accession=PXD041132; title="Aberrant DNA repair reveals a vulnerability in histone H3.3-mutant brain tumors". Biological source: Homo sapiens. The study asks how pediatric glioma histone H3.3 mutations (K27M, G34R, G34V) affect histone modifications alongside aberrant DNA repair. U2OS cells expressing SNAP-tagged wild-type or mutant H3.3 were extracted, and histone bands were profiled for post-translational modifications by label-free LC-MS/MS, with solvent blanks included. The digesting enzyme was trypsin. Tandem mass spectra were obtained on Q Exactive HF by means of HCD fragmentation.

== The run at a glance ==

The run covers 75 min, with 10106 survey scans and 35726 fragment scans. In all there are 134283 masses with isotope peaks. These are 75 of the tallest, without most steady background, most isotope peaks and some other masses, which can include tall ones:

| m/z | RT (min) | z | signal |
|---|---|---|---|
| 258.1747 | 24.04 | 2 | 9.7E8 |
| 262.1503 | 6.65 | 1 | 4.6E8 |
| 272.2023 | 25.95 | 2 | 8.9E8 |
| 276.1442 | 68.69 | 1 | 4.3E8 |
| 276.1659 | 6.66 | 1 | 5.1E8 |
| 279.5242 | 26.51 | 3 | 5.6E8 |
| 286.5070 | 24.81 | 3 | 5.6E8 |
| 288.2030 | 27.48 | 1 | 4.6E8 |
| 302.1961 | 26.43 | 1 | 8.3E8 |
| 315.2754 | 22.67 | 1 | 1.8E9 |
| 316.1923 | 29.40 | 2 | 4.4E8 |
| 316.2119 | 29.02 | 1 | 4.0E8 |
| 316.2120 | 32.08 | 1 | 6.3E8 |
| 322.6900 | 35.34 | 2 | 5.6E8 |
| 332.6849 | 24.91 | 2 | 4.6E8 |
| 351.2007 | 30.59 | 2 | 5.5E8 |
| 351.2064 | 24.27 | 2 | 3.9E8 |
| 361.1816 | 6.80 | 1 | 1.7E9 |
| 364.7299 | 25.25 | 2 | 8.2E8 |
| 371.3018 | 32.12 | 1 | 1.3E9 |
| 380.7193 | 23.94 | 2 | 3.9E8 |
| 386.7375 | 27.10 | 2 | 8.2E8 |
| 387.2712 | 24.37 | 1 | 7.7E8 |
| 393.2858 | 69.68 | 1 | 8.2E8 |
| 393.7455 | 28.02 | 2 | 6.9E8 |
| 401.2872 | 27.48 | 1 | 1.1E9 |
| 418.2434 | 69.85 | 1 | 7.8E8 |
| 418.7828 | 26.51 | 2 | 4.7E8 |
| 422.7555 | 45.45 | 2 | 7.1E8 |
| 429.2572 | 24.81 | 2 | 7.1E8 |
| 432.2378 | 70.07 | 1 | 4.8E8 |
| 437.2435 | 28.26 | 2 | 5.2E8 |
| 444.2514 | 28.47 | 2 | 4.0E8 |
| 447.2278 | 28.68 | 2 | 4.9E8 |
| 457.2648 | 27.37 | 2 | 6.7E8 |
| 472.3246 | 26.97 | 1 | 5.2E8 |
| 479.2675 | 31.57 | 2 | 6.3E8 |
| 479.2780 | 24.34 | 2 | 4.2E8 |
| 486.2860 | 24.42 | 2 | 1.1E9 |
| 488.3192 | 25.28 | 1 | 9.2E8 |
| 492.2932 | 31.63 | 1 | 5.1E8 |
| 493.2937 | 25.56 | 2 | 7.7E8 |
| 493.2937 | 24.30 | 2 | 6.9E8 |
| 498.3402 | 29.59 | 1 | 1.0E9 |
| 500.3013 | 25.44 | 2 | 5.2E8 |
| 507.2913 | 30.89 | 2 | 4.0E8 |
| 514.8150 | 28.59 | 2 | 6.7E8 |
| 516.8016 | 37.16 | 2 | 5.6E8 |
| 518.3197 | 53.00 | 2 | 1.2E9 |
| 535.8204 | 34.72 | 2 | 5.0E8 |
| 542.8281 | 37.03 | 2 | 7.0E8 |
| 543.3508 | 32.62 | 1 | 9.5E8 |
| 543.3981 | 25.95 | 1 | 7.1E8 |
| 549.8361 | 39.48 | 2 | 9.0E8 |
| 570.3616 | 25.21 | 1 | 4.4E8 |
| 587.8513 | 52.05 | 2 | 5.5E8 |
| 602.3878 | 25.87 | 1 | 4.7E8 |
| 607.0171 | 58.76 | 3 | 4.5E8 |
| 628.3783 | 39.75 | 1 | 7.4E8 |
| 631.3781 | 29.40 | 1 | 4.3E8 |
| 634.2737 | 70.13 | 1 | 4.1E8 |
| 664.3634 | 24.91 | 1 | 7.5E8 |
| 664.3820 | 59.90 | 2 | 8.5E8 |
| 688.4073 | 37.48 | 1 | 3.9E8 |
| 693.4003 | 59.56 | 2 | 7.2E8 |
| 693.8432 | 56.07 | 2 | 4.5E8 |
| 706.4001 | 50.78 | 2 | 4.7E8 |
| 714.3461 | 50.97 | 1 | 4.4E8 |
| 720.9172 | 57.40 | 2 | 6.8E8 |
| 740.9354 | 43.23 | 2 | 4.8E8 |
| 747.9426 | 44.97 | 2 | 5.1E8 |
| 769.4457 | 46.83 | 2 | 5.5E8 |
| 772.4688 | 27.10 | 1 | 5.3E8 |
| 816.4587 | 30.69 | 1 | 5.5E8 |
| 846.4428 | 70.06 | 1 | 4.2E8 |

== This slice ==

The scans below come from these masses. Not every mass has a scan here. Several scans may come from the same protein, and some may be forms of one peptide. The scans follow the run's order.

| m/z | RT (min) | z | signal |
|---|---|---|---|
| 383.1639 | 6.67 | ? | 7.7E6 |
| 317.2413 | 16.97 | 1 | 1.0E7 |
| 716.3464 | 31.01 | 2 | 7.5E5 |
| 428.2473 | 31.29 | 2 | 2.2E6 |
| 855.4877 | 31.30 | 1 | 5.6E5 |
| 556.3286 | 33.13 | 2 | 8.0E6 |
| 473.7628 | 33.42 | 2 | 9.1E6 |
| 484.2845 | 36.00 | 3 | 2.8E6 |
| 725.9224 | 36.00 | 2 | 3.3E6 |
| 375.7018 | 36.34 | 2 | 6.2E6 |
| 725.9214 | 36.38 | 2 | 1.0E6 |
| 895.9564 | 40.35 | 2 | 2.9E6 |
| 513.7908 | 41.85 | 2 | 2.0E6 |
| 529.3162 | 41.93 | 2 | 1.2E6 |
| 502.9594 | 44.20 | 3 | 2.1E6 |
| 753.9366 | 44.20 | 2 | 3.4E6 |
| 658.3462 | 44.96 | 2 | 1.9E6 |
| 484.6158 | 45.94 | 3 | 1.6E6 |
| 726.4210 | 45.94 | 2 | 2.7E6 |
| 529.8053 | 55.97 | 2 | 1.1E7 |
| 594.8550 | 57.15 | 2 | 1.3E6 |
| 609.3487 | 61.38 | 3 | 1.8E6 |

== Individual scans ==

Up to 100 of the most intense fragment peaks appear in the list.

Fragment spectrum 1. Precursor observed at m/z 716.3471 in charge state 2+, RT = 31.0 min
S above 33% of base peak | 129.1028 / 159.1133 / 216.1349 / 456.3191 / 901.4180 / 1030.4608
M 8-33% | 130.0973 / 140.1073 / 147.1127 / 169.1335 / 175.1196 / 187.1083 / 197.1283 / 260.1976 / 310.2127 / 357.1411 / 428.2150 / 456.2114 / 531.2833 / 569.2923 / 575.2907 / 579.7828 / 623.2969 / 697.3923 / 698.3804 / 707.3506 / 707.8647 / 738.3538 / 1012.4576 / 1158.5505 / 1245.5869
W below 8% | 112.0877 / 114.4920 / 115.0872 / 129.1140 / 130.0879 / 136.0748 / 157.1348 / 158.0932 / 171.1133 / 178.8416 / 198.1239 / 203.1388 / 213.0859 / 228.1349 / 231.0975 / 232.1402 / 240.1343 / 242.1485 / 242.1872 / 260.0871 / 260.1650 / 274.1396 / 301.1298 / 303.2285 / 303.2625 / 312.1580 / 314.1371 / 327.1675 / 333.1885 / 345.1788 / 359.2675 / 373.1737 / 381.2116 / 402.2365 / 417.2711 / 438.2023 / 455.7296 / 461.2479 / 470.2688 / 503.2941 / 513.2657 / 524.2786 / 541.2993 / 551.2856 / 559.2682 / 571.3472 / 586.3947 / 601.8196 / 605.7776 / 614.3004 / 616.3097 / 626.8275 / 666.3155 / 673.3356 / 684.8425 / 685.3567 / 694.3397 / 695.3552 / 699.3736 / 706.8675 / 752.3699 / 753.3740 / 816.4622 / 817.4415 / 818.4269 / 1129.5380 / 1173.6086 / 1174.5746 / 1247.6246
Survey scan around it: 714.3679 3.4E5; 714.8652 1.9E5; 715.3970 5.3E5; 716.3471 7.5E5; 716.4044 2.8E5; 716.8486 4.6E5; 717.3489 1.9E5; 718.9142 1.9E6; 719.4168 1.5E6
Annotation:
* 112.0877 = immonium R-NH3
* 129.1140 = immonium R
* 136.0748 = immonium Y
* 158.0932 = y(1)-NH3
* 159.1133 = a(2)
* 175.1196 = y(1)
* 187.1083 = b(2)
* 232.1402 = y(2)
* 274.1396 = b(3)
* 327.1675 = int. SKE-H2O
* 333.1885 = y(3)
* 345.1788 = int. SKE
* 402.2365 = b(4)
* 461.2479 = y(4)
* 513.2657 = b(5)-H2O
* 531.2833 = b(5)
* 575.2907 = y(5)
* 579.7828 = y(9)^2
* 623.2969 = y(10)^2
* 694.3397 = b(6)
* 738.3538 = y(6)
* 901.4180 = y(7)
* 1012.4576 = y(8)-H2O
* 1030.4608 = y(8)
* 1158.5505 = y(9)
* 1245.5869 = y(10)
Candidate peptides:
1) SVSKEYYNQTGR, probability 0.99
From: Actin-related protein 10 (ACTR10, Q9NZ32)

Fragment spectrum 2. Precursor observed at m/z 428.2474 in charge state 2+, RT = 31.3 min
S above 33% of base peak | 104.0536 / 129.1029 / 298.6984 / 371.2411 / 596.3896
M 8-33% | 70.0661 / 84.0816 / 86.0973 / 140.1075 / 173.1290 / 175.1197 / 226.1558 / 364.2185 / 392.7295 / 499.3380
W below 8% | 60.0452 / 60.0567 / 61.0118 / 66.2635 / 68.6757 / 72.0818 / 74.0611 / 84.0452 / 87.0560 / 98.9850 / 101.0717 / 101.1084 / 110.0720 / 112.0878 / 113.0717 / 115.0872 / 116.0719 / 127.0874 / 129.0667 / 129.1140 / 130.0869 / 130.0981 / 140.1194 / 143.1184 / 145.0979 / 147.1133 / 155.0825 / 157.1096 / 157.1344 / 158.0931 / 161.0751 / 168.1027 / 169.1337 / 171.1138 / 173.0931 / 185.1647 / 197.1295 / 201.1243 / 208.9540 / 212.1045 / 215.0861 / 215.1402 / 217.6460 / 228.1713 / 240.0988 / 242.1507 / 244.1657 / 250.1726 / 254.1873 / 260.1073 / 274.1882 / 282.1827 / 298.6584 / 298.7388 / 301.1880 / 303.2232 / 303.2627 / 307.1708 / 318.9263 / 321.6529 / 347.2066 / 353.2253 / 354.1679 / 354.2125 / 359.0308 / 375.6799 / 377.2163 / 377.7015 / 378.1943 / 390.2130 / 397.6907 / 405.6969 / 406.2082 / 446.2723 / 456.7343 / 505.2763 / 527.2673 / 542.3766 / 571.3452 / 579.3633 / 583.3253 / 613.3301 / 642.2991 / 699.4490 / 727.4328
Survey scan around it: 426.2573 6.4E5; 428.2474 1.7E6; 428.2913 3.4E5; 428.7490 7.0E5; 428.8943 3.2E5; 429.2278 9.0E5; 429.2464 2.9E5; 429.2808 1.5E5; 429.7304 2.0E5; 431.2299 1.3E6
Annotation:
* 70.0661 = immonium P
* 72.0818 = immonium V
* 84.0816 = immonium K-NH3
* 101.0717 = a(2)
* 101.1084 = immonium K
* 104.0536 = immonium M
* 112.0878 = immonium R-NH3
* 129.0667 = b(2)
* 129.1140 = immonium R
* 157.1096 = y(1)-H2O
* 158.0931 = y(1)-NH3
* 169.1337 = int. PV-CO
* 175.1197 = y(1)
* 197.1295 = int. PV
* 226.1558 = int. PK
* 250.1726 = y(4)^2
* 260.1073 = b(3)
* 274.1882 = y(2)
* 298.6984 = y(5)^2
* 354.2125 = y(3)-NH3
* 364.2185 = y(6)^2
* 371.2411 = y(3)
* 392.7295 = y(7)^2
* 499.3380 = y(4)
* 579.3633 = y(5)-NH3
* 596.3896 = y(5)
* 727.4328 = y(6)
Candidate peptides:
1) AGMPKPVR, probability 0.99
From: Actin-related protein 10 (ACTR10, Q9NZ32)

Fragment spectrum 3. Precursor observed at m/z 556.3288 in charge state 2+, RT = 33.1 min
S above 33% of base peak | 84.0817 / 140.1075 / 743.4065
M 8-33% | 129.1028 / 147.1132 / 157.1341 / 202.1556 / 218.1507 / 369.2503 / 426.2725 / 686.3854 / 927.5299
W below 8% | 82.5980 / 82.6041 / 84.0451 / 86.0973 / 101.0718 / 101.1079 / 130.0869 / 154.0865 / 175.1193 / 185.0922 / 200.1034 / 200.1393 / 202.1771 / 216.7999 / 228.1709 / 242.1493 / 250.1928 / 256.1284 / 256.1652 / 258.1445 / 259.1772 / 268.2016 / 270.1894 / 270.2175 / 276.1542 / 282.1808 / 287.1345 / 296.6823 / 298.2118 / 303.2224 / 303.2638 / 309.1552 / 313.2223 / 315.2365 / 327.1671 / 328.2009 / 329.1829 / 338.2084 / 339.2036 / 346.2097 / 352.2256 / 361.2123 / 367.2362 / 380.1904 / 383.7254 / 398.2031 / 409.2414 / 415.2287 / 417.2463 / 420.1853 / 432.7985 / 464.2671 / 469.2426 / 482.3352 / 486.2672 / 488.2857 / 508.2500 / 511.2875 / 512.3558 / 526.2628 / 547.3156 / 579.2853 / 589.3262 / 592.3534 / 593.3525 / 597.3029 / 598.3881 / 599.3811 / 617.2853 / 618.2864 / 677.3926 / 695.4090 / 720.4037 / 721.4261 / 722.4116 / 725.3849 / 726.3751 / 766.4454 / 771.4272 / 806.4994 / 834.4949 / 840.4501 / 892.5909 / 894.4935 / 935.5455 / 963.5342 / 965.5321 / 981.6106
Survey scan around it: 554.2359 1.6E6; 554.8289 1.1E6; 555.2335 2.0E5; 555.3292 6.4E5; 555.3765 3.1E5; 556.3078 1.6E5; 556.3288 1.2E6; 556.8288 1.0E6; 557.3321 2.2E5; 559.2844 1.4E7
Annotation:
* 84.0451 = immonium Q-NH3
* 84.0817 = immonium K-NH3
* 101.0718 = immonium Q
* 101.1079 = immonium K
* 129.1028 = y(1)-H2O
* 130.0869 = y(1)-NH3
* 147.1132 = y(1)
* 157.1341 = a(1)
* 200.1034 = int. AQ
* 200.1393 = y(2)-H2O
* 218.1507 = y(2)
* 242.1493 = int. K[Propionyl]G
* 256.1284 = int. GPT
* 327.1671 = int. GPTA
* 328.2009 = y(3)-H2O
* 329.1829 = y(3)-NH3
* 339.2036 = b(6)-H2O^2
* 346.2097 = y(3)
* 352.2256 = b(2)-NH3
* 369.2503 = b(2)
* 383.7254 = b(7)^2
* 409.2414 = b(3)-NH3
* 417.2463 = y(4)
* 426.2725 = b(3)
* 464.2671 = y(9)^2
* 469.2426 = int. PTAAQ
* 488.2857 = y(5)
* 589.3262 = y(6)
* 677.3926 = b(6)-H2O
* 686.3854 = y(7)
* 695.4090 = b(6)
* 726.3751 = y(8)-NH3
* 743.4065 = y(8)
* 766.4454 = b(7)
* 927.5299 = y(9)
Candidate peptides:
1) K[Propionyl]K[Propionyl]GPTAAQAK, probability 0.65
2) [Propionyl]-KK[Propionyl]GPTAAQAK, probability 0.25
Localization is not certain.
From: Endothelial differentiation-related factor 1 (EDF1, O60869)

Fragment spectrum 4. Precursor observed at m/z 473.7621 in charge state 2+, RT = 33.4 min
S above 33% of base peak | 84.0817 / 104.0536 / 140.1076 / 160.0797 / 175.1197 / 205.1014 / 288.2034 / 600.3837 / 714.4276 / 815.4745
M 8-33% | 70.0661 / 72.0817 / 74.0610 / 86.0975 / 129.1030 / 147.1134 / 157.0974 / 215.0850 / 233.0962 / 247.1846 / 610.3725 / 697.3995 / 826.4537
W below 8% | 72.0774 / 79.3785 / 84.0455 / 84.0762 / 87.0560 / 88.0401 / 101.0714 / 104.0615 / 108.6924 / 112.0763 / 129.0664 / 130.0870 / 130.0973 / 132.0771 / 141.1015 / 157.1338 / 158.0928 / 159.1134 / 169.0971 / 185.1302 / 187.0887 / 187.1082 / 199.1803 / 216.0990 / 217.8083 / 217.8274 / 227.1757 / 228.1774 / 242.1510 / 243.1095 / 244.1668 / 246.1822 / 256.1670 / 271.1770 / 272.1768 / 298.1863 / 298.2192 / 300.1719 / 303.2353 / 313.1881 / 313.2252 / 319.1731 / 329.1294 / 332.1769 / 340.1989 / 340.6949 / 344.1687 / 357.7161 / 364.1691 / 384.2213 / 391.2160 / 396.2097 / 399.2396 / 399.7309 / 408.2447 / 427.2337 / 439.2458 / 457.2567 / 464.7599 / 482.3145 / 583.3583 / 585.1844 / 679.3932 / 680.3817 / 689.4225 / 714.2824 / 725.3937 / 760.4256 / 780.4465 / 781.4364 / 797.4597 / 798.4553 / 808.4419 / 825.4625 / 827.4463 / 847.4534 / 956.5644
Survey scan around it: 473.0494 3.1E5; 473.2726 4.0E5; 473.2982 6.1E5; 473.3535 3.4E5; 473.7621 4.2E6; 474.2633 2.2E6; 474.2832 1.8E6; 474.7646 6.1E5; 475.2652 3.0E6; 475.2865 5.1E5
Annotation:
* 74.0610 = immonium T
* 84.0455 = immonium Q-NH3
* 86.0975 = immonium L/I
* 87.0560 = immonium N
* 101.0714 = immonium Q
* 104.0536 = immonium M
* 158.0928 = y(1)-NH3
* 175.1197 = y(1)
* 205.1014 = a(2)
* 215.0850 = b(2)-H2O
* 216.0990 = int. TN
* 233.0962 = b(2)
* 243.1095 = int. NQ
* 271.1770 = y(2)-NH3
* 288.2034 = y(2)
* 313.1881 = int. QK[Propionyl]
* 329.1294 = b(3)-H2O
* 357.7161 = y(5)^2
* 399.2396 = y(6)-H2O^2
* 399.7309 = y(6)-NH3^2
* 408.2447 = y(6)^2
* 427.2337 = int. NQK[Propionyl]
* 464.7599 = prec-H2O^2
* 583.3583 = y(4)-NH3
* 600.3837 = y(4)
* 697.3995 = y(5)-NH3
* 714.4276 = y(5)
* 797.4597 = y(6)-H2O
* 798.4553 = y(6)-NH3
* 815.4745 = y(6)
Candidate peptides:
1) MTNQK[Propionyl]IR, probability 0.90
From: Renin receptor (ATP6AP2, O75787)

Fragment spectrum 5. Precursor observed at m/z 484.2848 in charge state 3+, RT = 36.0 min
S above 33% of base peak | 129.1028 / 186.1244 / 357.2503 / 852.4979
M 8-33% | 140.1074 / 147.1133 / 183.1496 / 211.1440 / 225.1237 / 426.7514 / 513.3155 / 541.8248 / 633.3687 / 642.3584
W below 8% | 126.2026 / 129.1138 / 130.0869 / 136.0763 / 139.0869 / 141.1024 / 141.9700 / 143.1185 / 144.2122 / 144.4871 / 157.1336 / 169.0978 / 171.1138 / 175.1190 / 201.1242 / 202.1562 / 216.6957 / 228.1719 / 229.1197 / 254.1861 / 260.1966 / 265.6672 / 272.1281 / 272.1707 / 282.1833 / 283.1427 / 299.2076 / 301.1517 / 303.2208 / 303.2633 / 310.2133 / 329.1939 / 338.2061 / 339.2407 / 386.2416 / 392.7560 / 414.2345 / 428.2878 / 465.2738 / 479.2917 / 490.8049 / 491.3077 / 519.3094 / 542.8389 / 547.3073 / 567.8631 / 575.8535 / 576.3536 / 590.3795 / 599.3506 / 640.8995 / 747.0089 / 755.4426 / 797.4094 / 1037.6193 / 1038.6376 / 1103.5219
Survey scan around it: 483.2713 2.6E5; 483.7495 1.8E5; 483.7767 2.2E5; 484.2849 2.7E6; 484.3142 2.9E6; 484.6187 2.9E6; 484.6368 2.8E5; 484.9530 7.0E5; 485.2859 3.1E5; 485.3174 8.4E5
Annotation:
* 129.1138 = immonium R
* 169.0978 = b(2)-NH3
* 175.1190 = y(1)
* 186.1244 = b(2)
* 272.1707 = y(2)
* 283.1427 = b(3)-H2O
* 299.2076 = int. IGK
* 301.1517 = b(3)
* 329.1939 = y(3)
* 339.2407 = int. KPI
* 386.2416 = a(4)
* 414.2345 = b(4)
* 426.7514 = y(7)^2
* 490.8049 = y(8)^2
* 491.3077 = y(8)^2 isotope
* 513.3155 = y(4)
* 519.3094 = y(9)^2
* 575.8535 = y(10)^2
* 576.3536 = y(10)^2 isotope
* 599.3506 = b(6)
* 633.3687 = y(11)^2
* 642.3584 = y(5)
* 755.4426 = y(6)
* 852.4979 = y(7)
* 1037.6193 = y(9)
Candidate peptides:
1) GKDIGKPIEK[Propionyl]GPR, probability 0.90
From: Endothelial differentiation-related factor 1 (EDF1, O60869)

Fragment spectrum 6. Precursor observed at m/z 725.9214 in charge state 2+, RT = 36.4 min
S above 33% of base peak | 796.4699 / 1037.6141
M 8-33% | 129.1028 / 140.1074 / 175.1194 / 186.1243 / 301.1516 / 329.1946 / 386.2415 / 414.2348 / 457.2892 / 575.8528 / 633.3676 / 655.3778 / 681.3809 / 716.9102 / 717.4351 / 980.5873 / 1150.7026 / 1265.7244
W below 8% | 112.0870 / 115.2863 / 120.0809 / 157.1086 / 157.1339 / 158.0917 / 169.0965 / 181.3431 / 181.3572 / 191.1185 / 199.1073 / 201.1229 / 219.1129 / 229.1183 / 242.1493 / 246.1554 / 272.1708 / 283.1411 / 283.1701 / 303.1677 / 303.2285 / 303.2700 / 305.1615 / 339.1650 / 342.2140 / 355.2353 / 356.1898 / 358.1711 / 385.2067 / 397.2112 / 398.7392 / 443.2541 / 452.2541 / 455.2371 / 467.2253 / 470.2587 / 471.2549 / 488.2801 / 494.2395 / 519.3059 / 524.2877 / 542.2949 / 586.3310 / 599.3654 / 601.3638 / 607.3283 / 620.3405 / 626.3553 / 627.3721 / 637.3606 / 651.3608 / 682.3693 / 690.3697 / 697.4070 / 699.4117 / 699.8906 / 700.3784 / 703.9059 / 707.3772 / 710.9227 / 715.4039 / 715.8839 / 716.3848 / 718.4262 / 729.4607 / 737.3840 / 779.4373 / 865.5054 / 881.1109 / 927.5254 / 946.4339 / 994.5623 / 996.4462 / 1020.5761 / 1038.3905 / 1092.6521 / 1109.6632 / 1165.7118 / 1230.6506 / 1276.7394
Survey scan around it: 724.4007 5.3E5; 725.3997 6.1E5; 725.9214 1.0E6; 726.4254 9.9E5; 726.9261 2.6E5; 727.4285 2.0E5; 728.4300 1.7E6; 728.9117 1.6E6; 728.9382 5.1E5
The same neutral mass as scan 5, in a different charge state and at about the same time. A modification may sit on another residue here, which would move the fragments between the two sites. Shared peaks include that scan's b(4), y(1), y(2), y(3), y(9), y(9)^2, y(10)^2 and y(11)^2.
Annotation:
* 112.0870 = immonium R-NH3
* 157.1086 = y(1)-H2O
* 158.0917 = y(1)-NH3
* 169.0965 = b(2)-NH3
* 175.1194 = y(1)
* 186.1243 = b(2)
* 201.1229 = int. DI-CO
* 229.1183 = int. DI
* 242.1493 = int. GK[Propionyl]
* 272.1708 = y(2)
* 283.1411 = b(3)-H2O
* 301.1516 = b(3)
* 329.1946 = y(3)
* 355.2353 = int. IGK[Propionyl]
* 386.2415 = a(4)
* 397.2112 = b(4)-NH3
* 398.7392 = y(7)^2
* 414.2348 = b(4)
* 457.2892 = y(4)
* 470.2587 = int. DIGK[Propionyl]
* 471.2549 = b(5)
* 519.3059 = y(9)^2
* 575.8528 = y(10)^2
* 586.3310 = y(5)
* 633.3676 = y(11)^2
* 637.3606 = b(6)-H2O
* 655.3778 = b(6)
* 697.4070 = y(12)^2
* 699.4117 = y(6)
* 716.9102 = prec-H2O^2
* 779.4373 = y(7)-NH3
* 796.4699 = y(7)
* 865.5054 = b(8)
* 980.5873 = y(8)
* 994.5623 = b(9)
* 1020.5761 = y(9)-NH3
* 1037.6141 = y(9)
* 1150.7026 = y(10)
* 1265.7244 = y(11)
* 1276.7394 = b(12)
Candidate peptides:
1) GKDIGK[Propionyl]PIEKGPR, probability 0.90
From: Endothelial differentiation-related factor 1 (EDF1, O60869)

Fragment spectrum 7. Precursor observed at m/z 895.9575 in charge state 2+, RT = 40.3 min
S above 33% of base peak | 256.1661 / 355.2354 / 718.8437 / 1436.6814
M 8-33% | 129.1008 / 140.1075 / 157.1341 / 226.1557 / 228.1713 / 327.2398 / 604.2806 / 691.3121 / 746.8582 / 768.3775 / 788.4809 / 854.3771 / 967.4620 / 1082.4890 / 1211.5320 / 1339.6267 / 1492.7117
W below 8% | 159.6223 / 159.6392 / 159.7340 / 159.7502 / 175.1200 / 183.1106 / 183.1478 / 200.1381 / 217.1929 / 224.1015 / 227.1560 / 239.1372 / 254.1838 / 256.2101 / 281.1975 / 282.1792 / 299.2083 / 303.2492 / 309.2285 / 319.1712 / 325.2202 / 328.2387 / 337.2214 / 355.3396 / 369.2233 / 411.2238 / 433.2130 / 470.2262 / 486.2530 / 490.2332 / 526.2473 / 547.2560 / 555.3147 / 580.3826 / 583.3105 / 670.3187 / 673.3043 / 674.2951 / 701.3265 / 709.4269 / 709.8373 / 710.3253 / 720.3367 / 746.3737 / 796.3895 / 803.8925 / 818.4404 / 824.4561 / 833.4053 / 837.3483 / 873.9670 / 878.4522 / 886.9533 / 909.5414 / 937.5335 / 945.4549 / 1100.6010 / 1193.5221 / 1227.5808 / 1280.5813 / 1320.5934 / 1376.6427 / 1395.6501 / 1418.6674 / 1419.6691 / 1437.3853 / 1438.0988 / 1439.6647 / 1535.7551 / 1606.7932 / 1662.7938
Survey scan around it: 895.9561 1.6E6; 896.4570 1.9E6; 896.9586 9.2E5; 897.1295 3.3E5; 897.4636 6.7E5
Annotation: no assignments
Candidate peptides: none found

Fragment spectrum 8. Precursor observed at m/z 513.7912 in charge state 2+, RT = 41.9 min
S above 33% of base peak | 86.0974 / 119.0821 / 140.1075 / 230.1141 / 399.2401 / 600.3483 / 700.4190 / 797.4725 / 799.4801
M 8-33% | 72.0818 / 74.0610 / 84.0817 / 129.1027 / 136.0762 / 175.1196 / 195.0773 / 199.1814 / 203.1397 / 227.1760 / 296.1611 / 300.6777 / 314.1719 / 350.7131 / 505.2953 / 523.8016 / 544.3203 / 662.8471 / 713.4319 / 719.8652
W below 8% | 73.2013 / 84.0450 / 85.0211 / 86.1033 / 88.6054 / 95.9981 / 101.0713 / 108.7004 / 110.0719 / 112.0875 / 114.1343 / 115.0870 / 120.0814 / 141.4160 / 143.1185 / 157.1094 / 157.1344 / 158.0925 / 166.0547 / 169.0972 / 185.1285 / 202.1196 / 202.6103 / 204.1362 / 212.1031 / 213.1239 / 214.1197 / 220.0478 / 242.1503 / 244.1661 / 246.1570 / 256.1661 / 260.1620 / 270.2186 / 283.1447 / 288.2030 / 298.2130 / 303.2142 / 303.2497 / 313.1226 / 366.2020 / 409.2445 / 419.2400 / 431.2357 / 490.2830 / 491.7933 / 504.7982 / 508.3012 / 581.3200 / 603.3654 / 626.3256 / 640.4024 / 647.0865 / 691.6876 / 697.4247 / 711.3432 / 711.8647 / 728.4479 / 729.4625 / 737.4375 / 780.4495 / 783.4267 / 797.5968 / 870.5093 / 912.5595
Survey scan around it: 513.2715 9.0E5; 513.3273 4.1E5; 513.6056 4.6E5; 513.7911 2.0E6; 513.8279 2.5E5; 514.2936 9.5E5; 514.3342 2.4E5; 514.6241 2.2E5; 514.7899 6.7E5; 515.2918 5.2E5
Annotation:
* 74.0610 = a(1)
* 84.0450 = immonium Q-NH3
* 86.0974 = immonium L/I
* 101.0713 = immonium Q
* 112.0875 = immonium R-NH3
* 157.1094 = y(1)-H2O
* 158.0925 = y(1)-NH3
* 175.1196 = y(1)
* 202.1196 = a(2)
* 212.1031 = b(2)-H2O
* 230.1141 = b(2)
* 350.7131 = y(5)^2
* 399.2401 = y(6)^2
* 490.2830 = y(3)
* 603.3654 = y(4)
* 700.4190 = y(5)
* 780.4495 = y(6)-NH3
* 797.4725 = y(6)
Candidate peptides:
1) TQPPLMK[Propionyl]R, probability 0.55
From: Actin-related protein 10 (ACTR10, Q9NZ32), if the peptide is right

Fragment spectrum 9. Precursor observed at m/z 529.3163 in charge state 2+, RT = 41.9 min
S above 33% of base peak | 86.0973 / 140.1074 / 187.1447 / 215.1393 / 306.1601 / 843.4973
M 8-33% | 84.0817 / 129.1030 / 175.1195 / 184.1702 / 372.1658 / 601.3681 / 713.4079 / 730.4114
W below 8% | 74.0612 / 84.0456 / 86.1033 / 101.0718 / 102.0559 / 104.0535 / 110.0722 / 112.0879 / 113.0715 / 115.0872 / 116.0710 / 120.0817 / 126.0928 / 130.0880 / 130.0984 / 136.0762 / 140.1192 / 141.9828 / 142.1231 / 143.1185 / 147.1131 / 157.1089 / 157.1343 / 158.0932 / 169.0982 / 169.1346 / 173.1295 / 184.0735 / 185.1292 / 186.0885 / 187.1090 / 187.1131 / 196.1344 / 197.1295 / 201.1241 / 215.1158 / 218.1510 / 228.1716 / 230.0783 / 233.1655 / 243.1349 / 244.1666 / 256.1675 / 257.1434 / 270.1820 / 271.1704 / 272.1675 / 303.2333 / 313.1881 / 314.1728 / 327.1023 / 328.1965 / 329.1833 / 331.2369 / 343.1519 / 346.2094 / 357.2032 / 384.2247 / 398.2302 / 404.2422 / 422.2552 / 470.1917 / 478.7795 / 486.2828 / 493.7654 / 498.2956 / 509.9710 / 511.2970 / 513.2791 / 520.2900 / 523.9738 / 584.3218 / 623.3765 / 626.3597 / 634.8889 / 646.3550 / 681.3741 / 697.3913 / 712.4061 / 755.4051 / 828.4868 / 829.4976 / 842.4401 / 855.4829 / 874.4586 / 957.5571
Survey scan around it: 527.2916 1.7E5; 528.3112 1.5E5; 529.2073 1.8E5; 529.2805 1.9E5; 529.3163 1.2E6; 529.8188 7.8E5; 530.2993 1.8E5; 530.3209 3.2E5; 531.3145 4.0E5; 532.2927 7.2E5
Annotation:
* 74.0612 = a(1)
* 84.0456 = immonium E-H2O
* 84.0817 = immonium K-NH3
* 86.0973 = immonium L/I
* 101.0718 = immonium Q
* 102.0559 = immonium E
* 129.1030 = y(1)-H2O
* 130.0880 = y(1)-NH3
* 147.1131 = y(1)
* 187.1447 = a(2)
* 197.1295 = b(2)-H2O
* 201.1241 = y(2)-NH3
* 215.1393 = b(2)
* 218.1510 = y(2)
* 228.1716 = int. AK[Propionyl]-CO
* 243.1349 = int. LE
* 256.1675 = int. AK[Propionyl]
* 313.1881 = int. K[Propionyl]Q
* 314.1728 = int. LEA
* 328.1965 = y(3)-H2O
* 329.1833 = y(3)-NH3
* 346.2094 = y(3)
* 384.2247 = int. AK[Propionyl]Q
* 422.2552 = y(7)^2
* 498.2956 = int. LEAK[Propionyl]
* 601.3681 = y(5)
* 712.4061 = y(6)-H2O
* 730.4114 = y(6)
* 843.4973 = y(7)
Candidate peptides:
1) TILEAK[Propionyl]QAK, probability 0.90
From: Renin receptor (ATP6AP2, O75787)

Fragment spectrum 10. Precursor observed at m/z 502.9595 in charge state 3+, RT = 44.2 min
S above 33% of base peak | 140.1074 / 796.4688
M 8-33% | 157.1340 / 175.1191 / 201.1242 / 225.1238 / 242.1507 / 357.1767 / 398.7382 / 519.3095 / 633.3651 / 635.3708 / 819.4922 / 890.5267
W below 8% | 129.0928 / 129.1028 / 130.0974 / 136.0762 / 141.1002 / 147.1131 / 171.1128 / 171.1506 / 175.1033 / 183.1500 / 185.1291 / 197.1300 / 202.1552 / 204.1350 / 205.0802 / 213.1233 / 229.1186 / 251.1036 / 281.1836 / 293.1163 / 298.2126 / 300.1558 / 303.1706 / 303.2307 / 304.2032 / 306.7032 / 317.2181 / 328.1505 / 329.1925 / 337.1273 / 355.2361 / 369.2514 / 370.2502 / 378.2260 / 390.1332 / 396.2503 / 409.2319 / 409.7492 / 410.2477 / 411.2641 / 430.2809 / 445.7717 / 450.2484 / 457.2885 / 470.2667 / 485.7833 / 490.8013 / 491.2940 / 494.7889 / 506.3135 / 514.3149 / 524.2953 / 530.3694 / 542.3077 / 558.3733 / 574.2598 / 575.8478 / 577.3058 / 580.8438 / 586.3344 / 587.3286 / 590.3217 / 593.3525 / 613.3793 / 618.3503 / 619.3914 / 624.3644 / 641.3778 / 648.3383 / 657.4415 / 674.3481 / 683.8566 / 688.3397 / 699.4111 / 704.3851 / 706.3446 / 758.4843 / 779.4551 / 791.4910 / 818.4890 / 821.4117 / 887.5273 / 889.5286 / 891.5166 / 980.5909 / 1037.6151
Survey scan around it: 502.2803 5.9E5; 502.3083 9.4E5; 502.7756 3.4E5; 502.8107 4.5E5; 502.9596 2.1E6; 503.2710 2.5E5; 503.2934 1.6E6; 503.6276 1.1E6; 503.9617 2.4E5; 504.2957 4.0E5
Relative to scan 5, this peptide measures about 56.02 Da heavier. The peaks in common include scan 5's y(1), y(3), y(8)^2, y(9), y(9)^2, y(10)^2 and y(11)^2. Moved by the same mass: scan 5's b(2) to 242.1507, b(3) to 357.1767, b(4) to 470.2667.
Annotation:
* 175.1191 = y(1)
* 225.1238 = b(2)-NH3
* 242.1507 = b(2)
* 329.1925 = y(3)
* 355.2361 = int. IGK[Propionyl]
* 357.1767 = b(3)
* 398.7382 = y(7)^2
* 457.2885 = y(4)
* 470.2667 = b(4)
* 490.8013 = y(8)^2
* 519.3095 = y(9)^2
* 575.8478 = y(10)^2
* 580.8438 = b(10)-H2O^2
* 586.3344 = y(5)
* 618.3503 = b(11)^2
* 624.3644 = y(11)-H2O^2
* 633.3651 = y(11)^2
* 699.4111 = y(6)
* 796.4688 = y(7)
* 980.5909 = y(8)
* 1037.6151 = y(9)
Candidate peptides:
1) GK[Propionyl]DIGK[Propionyl]PIEKGPR, probability 0.90
From: Endothelial differentiation-related factor 1 (EDF1, O60869)

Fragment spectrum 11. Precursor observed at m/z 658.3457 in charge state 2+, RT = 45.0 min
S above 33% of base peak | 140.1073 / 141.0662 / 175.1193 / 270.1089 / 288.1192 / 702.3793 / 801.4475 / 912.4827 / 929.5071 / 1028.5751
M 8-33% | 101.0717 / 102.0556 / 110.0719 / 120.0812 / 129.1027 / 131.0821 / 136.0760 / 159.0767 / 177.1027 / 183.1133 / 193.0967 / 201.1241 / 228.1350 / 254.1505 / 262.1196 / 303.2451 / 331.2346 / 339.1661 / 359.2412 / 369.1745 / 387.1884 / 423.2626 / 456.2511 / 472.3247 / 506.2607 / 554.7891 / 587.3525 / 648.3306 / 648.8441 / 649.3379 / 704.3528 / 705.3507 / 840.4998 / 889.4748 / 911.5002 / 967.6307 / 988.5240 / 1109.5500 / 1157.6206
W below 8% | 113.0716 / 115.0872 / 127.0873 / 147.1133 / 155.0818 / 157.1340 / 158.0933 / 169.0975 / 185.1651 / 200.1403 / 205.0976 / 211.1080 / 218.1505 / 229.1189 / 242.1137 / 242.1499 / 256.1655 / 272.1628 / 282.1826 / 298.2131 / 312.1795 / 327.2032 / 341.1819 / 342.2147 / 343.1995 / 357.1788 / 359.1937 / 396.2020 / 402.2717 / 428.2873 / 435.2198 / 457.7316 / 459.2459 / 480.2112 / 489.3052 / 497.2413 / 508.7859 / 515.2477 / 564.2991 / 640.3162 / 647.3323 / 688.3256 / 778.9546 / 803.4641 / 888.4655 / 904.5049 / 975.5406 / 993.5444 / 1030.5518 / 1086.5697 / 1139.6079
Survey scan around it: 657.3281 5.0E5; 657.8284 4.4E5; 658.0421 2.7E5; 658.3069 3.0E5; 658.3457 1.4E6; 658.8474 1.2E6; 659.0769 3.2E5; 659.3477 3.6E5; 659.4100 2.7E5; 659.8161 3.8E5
Annotation:
* 101.0717 = immonium Q
* 102.0556 = immonium E
* 131.0821 = a(2)
* 141.0662 = b(2)-H2O
* 158.0933 = y(1)-NH3
* 159.0767 = b(2)
* 175.1193 = y(1)
* 200.1403 = int. VQ-CO
* 201.1241 = int. EV-CO
* 211.1080 = int. EV-H2O
* 228.1350 = int. VQ
* 229.1189 = int. EV
* 270.1089 = b(3)-H2O
* 288.1192 = b(3)
* 298.2131 = int. IK[Propionyl]
* 327.2032 = int. VQV
* 339.1661 = int. EVQ-H2O
* 342.2147 = y(2)-NH3
* 357.1788 = int. EVQ
* 359.1937 = a(4)
* 359.2412 = y(2)
* 369.1745 = b(4)-H2O
* 387.1884 = b(4)
* 456.2511 = y(7)-H2O^2
* 472.3247 = y(3)
* 497.2413 = b(5)-H2O
* 515.2477 = b(5)
* 587.3525 = y(4)
* 649.3379 = prec-H2O^2
* 702.3793 = y(5)
* 801.4475 = y(6)
* 911.5002 = y(7)-H2O
* 912.4827 = y(7)-NH3
* 929.5071 = y(7)
* 1028.5751 = y(8)
* 1139.6079 = y(9)-H2O
* 1157.6206 = y(9)
Candidate peptides:
1) GTEVQVDDIK[Propionyl]R, probability 0.90
From: RuvB-like 2 (RUVBL2, Q9Y230)

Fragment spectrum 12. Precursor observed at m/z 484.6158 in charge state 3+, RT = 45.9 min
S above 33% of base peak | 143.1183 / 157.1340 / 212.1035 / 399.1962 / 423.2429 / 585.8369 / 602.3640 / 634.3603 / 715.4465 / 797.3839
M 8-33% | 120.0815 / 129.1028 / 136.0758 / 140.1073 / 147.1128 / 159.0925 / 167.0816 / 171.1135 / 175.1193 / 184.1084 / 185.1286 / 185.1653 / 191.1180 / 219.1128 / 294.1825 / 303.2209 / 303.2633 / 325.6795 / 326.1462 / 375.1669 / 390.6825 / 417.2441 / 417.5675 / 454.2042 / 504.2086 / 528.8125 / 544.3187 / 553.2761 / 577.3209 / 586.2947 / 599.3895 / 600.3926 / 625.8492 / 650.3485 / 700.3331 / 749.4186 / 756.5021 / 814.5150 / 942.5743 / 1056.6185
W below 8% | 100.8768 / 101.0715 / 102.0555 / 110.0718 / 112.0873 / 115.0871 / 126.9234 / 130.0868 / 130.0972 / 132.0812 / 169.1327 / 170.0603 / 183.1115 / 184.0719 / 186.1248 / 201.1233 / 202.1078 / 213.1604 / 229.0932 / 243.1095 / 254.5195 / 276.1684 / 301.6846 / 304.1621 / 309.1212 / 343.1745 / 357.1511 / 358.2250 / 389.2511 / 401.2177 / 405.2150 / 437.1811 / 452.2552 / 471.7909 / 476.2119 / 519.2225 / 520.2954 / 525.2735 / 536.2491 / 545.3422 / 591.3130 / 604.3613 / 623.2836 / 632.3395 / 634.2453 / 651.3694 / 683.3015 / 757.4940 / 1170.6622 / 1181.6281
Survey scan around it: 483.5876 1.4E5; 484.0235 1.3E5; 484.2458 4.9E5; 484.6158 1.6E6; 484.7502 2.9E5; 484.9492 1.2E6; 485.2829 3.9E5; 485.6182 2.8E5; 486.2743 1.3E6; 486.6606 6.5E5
Annotation:
* 101.0715 = immonium Q
* 102.0555 = immonium E
* 112.0873 = immonium R-NH3
* 157.1340 = a(2)
* 175.1193 = y(1)
* 185.1286 = b(2)
* 301.6846 = y(5)^2
* 304.1621 = y(2)
* 326.1462 = int. PNN
* 357.1511 = int. NNQ
* 358.2250 = y(6)^2
* 417.2441 = y(3)
* 423.2429 = y(11)^3
* 454.2042 = int. PNNQ
* 471.7909 = y(8)^2
* 520.2954 = y(9)-NH3^2
* 528.8125 = y(9)^2
* 545.3422 = y(4)
* 553.2761 = int. PNNQV
* 577.3209 = y(10)-NH3^2
* 585.8369 = y(10)^2
* 602.3640 = y(5)
* 625.8492 = y(11)-NH3^2
* 634.3603 = y(11)^2
* 715.4465 = y(6)
* 814.5150 = y(7)
* 942.5743 = y(8)
* 1056.6185 = y(9)
* 1170.6622 = y(10)
Candidate peptides:
1) AIPNNQVLGKIER, probability 0.99
From: Endothelial differentiation-related factor 1 (EDF1, O60869)

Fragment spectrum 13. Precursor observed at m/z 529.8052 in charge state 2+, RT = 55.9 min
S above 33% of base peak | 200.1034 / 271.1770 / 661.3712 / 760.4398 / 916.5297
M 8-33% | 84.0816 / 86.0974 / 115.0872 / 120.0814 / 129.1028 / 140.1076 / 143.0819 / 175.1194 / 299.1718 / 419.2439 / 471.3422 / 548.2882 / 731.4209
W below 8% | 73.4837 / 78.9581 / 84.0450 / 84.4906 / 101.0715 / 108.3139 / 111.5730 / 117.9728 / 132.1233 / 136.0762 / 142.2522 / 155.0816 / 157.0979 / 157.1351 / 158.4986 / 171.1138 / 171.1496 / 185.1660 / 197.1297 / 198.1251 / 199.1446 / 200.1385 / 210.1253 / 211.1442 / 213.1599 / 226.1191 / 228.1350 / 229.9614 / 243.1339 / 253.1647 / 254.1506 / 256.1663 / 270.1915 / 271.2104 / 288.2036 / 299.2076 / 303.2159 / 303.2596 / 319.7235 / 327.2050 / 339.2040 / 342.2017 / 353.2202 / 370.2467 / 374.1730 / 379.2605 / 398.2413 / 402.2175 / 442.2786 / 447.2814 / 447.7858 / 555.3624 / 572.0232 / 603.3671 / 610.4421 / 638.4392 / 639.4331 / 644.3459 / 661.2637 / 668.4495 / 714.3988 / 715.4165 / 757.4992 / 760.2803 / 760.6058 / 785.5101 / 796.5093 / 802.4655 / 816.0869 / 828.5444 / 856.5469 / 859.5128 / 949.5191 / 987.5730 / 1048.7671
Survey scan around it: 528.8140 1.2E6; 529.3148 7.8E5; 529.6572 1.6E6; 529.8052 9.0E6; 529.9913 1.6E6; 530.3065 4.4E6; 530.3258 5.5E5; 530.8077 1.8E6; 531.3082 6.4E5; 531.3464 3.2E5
Annotation:
* 84.0450 = immonium E-H2O
* 86.0974 = immonium L/I
* 115.0872 = a(2)
* 129.1028 = int. GV-CO
* 143.0819 = b(2)
* 157.0979 = int. GV
* 171.1496 = int. VV-CO
* 175.1194 = y(1)
* 185.1660 = int. VL-CO
* 199.1446 = int. VV
* 200.1034 = b(3)
* 213.1599 = int. VL
* 228.1350 = int. AGV
* 243.1339 = int. LE
* 256.1663 = int. GVV
* 270.1915 = y(2)-H2O
* 271.1770 = y(2)-NH3
* 288.2036 = y(2)
* 299.1718 = b(4)
* 327.2050 = int. AGVV
* 342.2017 = int. VLE
* 370.2467 = a(5)
* 374.1730 = int. LEM
* 398.2413 = b(5)
* 402.2175 = y(3)-NH3
* 419.2439 = y(3)
* 548.2882 = y(4)
* 644.3459 = y(5)-NH3
* 661.3712 = y(5)
* 760.4398 = y(6)
* 859.5128 = y(7)
* 916.5297 = y(8)
* 987.5730 = y(9)
Candidate peptides:
1) AAGVVLEMIR, probability 0.99
From: RuvB-like 2 (RUVBL2, Q9Y230)

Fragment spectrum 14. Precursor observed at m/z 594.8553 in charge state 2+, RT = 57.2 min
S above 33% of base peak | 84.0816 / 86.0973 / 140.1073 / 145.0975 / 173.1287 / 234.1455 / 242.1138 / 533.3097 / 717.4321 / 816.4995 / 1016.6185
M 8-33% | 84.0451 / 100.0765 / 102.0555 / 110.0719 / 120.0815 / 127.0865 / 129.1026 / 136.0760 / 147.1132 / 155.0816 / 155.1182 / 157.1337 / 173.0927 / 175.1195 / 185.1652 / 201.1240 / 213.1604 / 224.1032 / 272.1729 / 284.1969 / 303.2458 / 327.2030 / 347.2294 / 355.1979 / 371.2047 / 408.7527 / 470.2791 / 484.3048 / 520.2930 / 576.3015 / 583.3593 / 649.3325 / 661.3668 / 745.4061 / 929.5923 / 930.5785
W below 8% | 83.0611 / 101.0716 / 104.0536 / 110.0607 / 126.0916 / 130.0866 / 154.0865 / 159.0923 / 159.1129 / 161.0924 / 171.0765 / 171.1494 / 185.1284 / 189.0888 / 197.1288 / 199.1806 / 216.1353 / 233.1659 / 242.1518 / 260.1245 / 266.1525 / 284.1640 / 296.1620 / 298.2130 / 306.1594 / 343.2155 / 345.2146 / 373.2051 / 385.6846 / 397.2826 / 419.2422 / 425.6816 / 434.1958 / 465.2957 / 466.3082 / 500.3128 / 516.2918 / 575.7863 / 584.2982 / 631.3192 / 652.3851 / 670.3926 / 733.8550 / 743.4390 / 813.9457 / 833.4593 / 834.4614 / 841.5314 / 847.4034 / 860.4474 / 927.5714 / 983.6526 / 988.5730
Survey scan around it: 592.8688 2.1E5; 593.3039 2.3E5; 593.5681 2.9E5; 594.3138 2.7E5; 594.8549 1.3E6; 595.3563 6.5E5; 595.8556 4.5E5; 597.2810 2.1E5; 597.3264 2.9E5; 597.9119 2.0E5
Annotation:
* 84.0816 = immonium K-NH3
* 86.0973 = immonium L/I
* 129.1026 = y(1)-H2O
* 130.0866 = y(1)-NH3
* 145.0975 = a(2)
* 147.1132 = y(1)
* 155.0816 = b(2)-H2O
* 159.0923 = immonium W
* 173.0927 = b(2)
* 216.1353 = y(2)-H2O
* 234.1455 = y(2)
* 242.1138 = b(3)-H2O
* 260.1245 = b(3)
* 345.2146 = a(4)
* 347.2294 = y(3)
* 355.1979 = b(4)-H2O
* 373.2051 = b(4)
* 397.2826 = int. IVK[Propionyl]
* 408.7527 = y(6)^2
* 465.2957 = y(7)^2
* 470.2791 = int. VK[Propionyl]W
* 533.3097 = y(4)
* 583.3593 = int. IVK[Propionyl]W
* 717.4321 = y(5)
* 816.4995 = y(6)
* 929.5923 = y(7)
* 1016.6185 = y(8)
Candidate peptides:
1) ATSIVK[Propionyl]WISK, probability 0.90
From: Alpha-2-macroglobulin (A2M, Q7SIH1, Bos taurus), a common contaminant

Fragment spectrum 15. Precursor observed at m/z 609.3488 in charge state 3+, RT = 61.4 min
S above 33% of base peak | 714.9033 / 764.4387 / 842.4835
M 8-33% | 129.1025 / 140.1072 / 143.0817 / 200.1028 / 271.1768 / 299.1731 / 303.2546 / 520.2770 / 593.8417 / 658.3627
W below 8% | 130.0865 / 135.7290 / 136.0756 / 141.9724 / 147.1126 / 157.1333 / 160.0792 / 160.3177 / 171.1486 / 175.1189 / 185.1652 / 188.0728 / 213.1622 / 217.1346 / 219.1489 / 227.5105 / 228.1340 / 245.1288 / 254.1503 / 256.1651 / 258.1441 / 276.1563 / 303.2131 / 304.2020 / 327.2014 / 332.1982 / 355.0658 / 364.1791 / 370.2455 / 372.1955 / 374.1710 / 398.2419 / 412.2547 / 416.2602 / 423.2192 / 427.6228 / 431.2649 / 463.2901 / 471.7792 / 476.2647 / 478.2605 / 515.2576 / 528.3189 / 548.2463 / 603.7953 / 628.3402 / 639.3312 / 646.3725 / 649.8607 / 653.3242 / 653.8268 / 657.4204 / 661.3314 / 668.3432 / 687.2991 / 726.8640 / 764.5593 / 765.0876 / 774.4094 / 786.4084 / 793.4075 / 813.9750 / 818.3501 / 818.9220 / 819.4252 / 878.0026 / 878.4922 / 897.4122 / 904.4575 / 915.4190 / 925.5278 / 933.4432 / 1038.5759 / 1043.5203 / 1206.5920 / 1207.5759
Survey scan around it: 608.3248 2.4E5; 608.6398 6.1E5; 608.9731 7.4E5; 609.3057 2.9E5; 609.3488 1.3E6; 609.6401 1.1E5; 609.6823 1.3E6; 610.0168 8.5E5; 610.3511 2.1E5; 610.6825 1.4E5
Against scan 13, the neutral mass is about 767.43 Da heavier. The peaks in common include scan 13's b(2), b(3), b(4), b(5) and y(1).
Annotation:
* 143.0817 = b(2)
* 175.1189 = y(1)
* 185.1652 = int. VL-CO
* 200.1028 = b(3)
* 213.1622 = int. VL
* 228.1340 = int. AGV
* 256.1651 = int. GVV
* 271.1768 = a(4)
* 299.1731 = b(4)
* 327.2014 = int. AGVV
* 370.2455 = a(5)
* 398.2419 = b(5)
* 416.2602 = y(4)
* 471.7792 = y(8)^2
* 528.3189 = y(9)^2
* 593.8417 = y(10)^2
* 658.3627 = y(11)^2
* 714.9033 = y(12)^2
* 764.4387 = y(13)^2
* 813.9750 = y(14)^2
* 842.4835 = y(15)^2
* 878.0026 = y(16)^2
* 925.5278 = y(8)-NH3
Candidate peptides:
1) AAGVVLEMIREGK[Propionyl]IAGR, probability 0.80
From: RuvB-like 2 (RUVBL2, Q9Y230), if the peptide is right

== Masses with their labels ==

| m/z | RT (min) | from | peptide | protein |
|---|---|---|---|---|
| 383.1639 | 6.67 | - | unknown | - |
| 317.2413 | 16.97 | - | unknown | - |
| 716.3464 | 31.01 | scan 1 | SVSKEYYNQTGR | ACTR10 |
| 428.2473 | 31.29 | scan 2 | AGMPKPVR | ACTR10 |
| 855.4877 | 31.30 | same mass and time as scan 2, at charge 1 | AGMPKPVR | ACTR10 |
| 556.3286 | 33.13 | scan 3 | K[Propionyl]K[Propionyl]GPTAAQAK (site uncertain) | EDF1 |
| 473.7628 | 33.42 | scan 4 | MTNQK[Propionyl]IR | ATP6AP2 |
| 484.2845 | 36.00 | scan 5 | GKDIGKPIEK[Propionyl]GPR | EDF1 |
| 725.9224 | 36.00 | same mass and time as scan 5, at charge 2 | GKDIGKPIEK[Propionyl]GPR | EDF1 |
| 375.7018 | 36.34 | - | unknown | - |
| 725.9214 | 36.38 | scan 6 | GKDIGK[Propionyl]PIEKGPR | EDF1 |
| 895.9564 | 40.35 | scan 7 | unknown | - |
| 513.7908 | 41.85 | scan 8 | TQPPLMK[Propionyl]R (uncertain) | ACTR10, if the peptide is right |
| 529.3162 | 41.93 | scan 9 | TILEAK[Propionyl]QAK | ATP6AP2 |
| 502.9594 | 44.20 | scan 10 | GK[Propionyl]DIGK[Propionyl]PIEKGPR | EDF1 |
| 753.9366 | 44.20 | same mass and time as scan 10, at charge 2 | GK[Propionyl]DIGK[Propionyl]PIEKGPR | EDF1 |
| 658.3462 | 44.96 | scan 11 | GTEVQVDDIK[Propionyl]R | RUVBL2 |
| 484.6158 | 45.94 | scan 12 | AIPNNQVLGKIER | EDF1 |
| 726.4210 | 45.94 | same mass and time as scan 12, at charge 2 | AIPNNQVLGKIER | EDF1 |
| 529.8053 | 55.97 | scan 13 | AAGVVLEMIR | RUVBL2 |
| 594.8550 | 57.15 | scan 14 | ATSIVK[Propionyl]WISK | A2M of Bos taurus, a contaminant |
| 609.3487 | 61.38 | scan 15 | AAGVVLEMIREGK[Propionyl]IAGR (uncertain) | RUVBL2, if the peptide is right |

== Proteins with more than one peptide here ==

- Scans 1 and 2: 2 peptides of Actin-related protein 10 (ACTR10, Q9NZ32). These scans cover residues 46-53 and 372-383 of its 417 residues. Scan 8 may belong here too.
- Scans 3, 5, 6, 10 and 12: 3 peptides of Endothelial differentiation-related factor 1 (EDF1, O60869). These scans cover residues 14-23, 114-126 and 134-146 of its 148 residues.
- Scans 4 and 9: 2 peptides of Renin receptor (ATP6AP2, O75787). These scans cover residues 279-287 and 342-348 of its 350 residues.
- Scans 11 and 13: 2 peptides of RuvB-like 2 (RUVBL2, Q9Y230). These scans cover residues 55-64 and 418-428 of its 463 residues. Scan 15 may belong here too.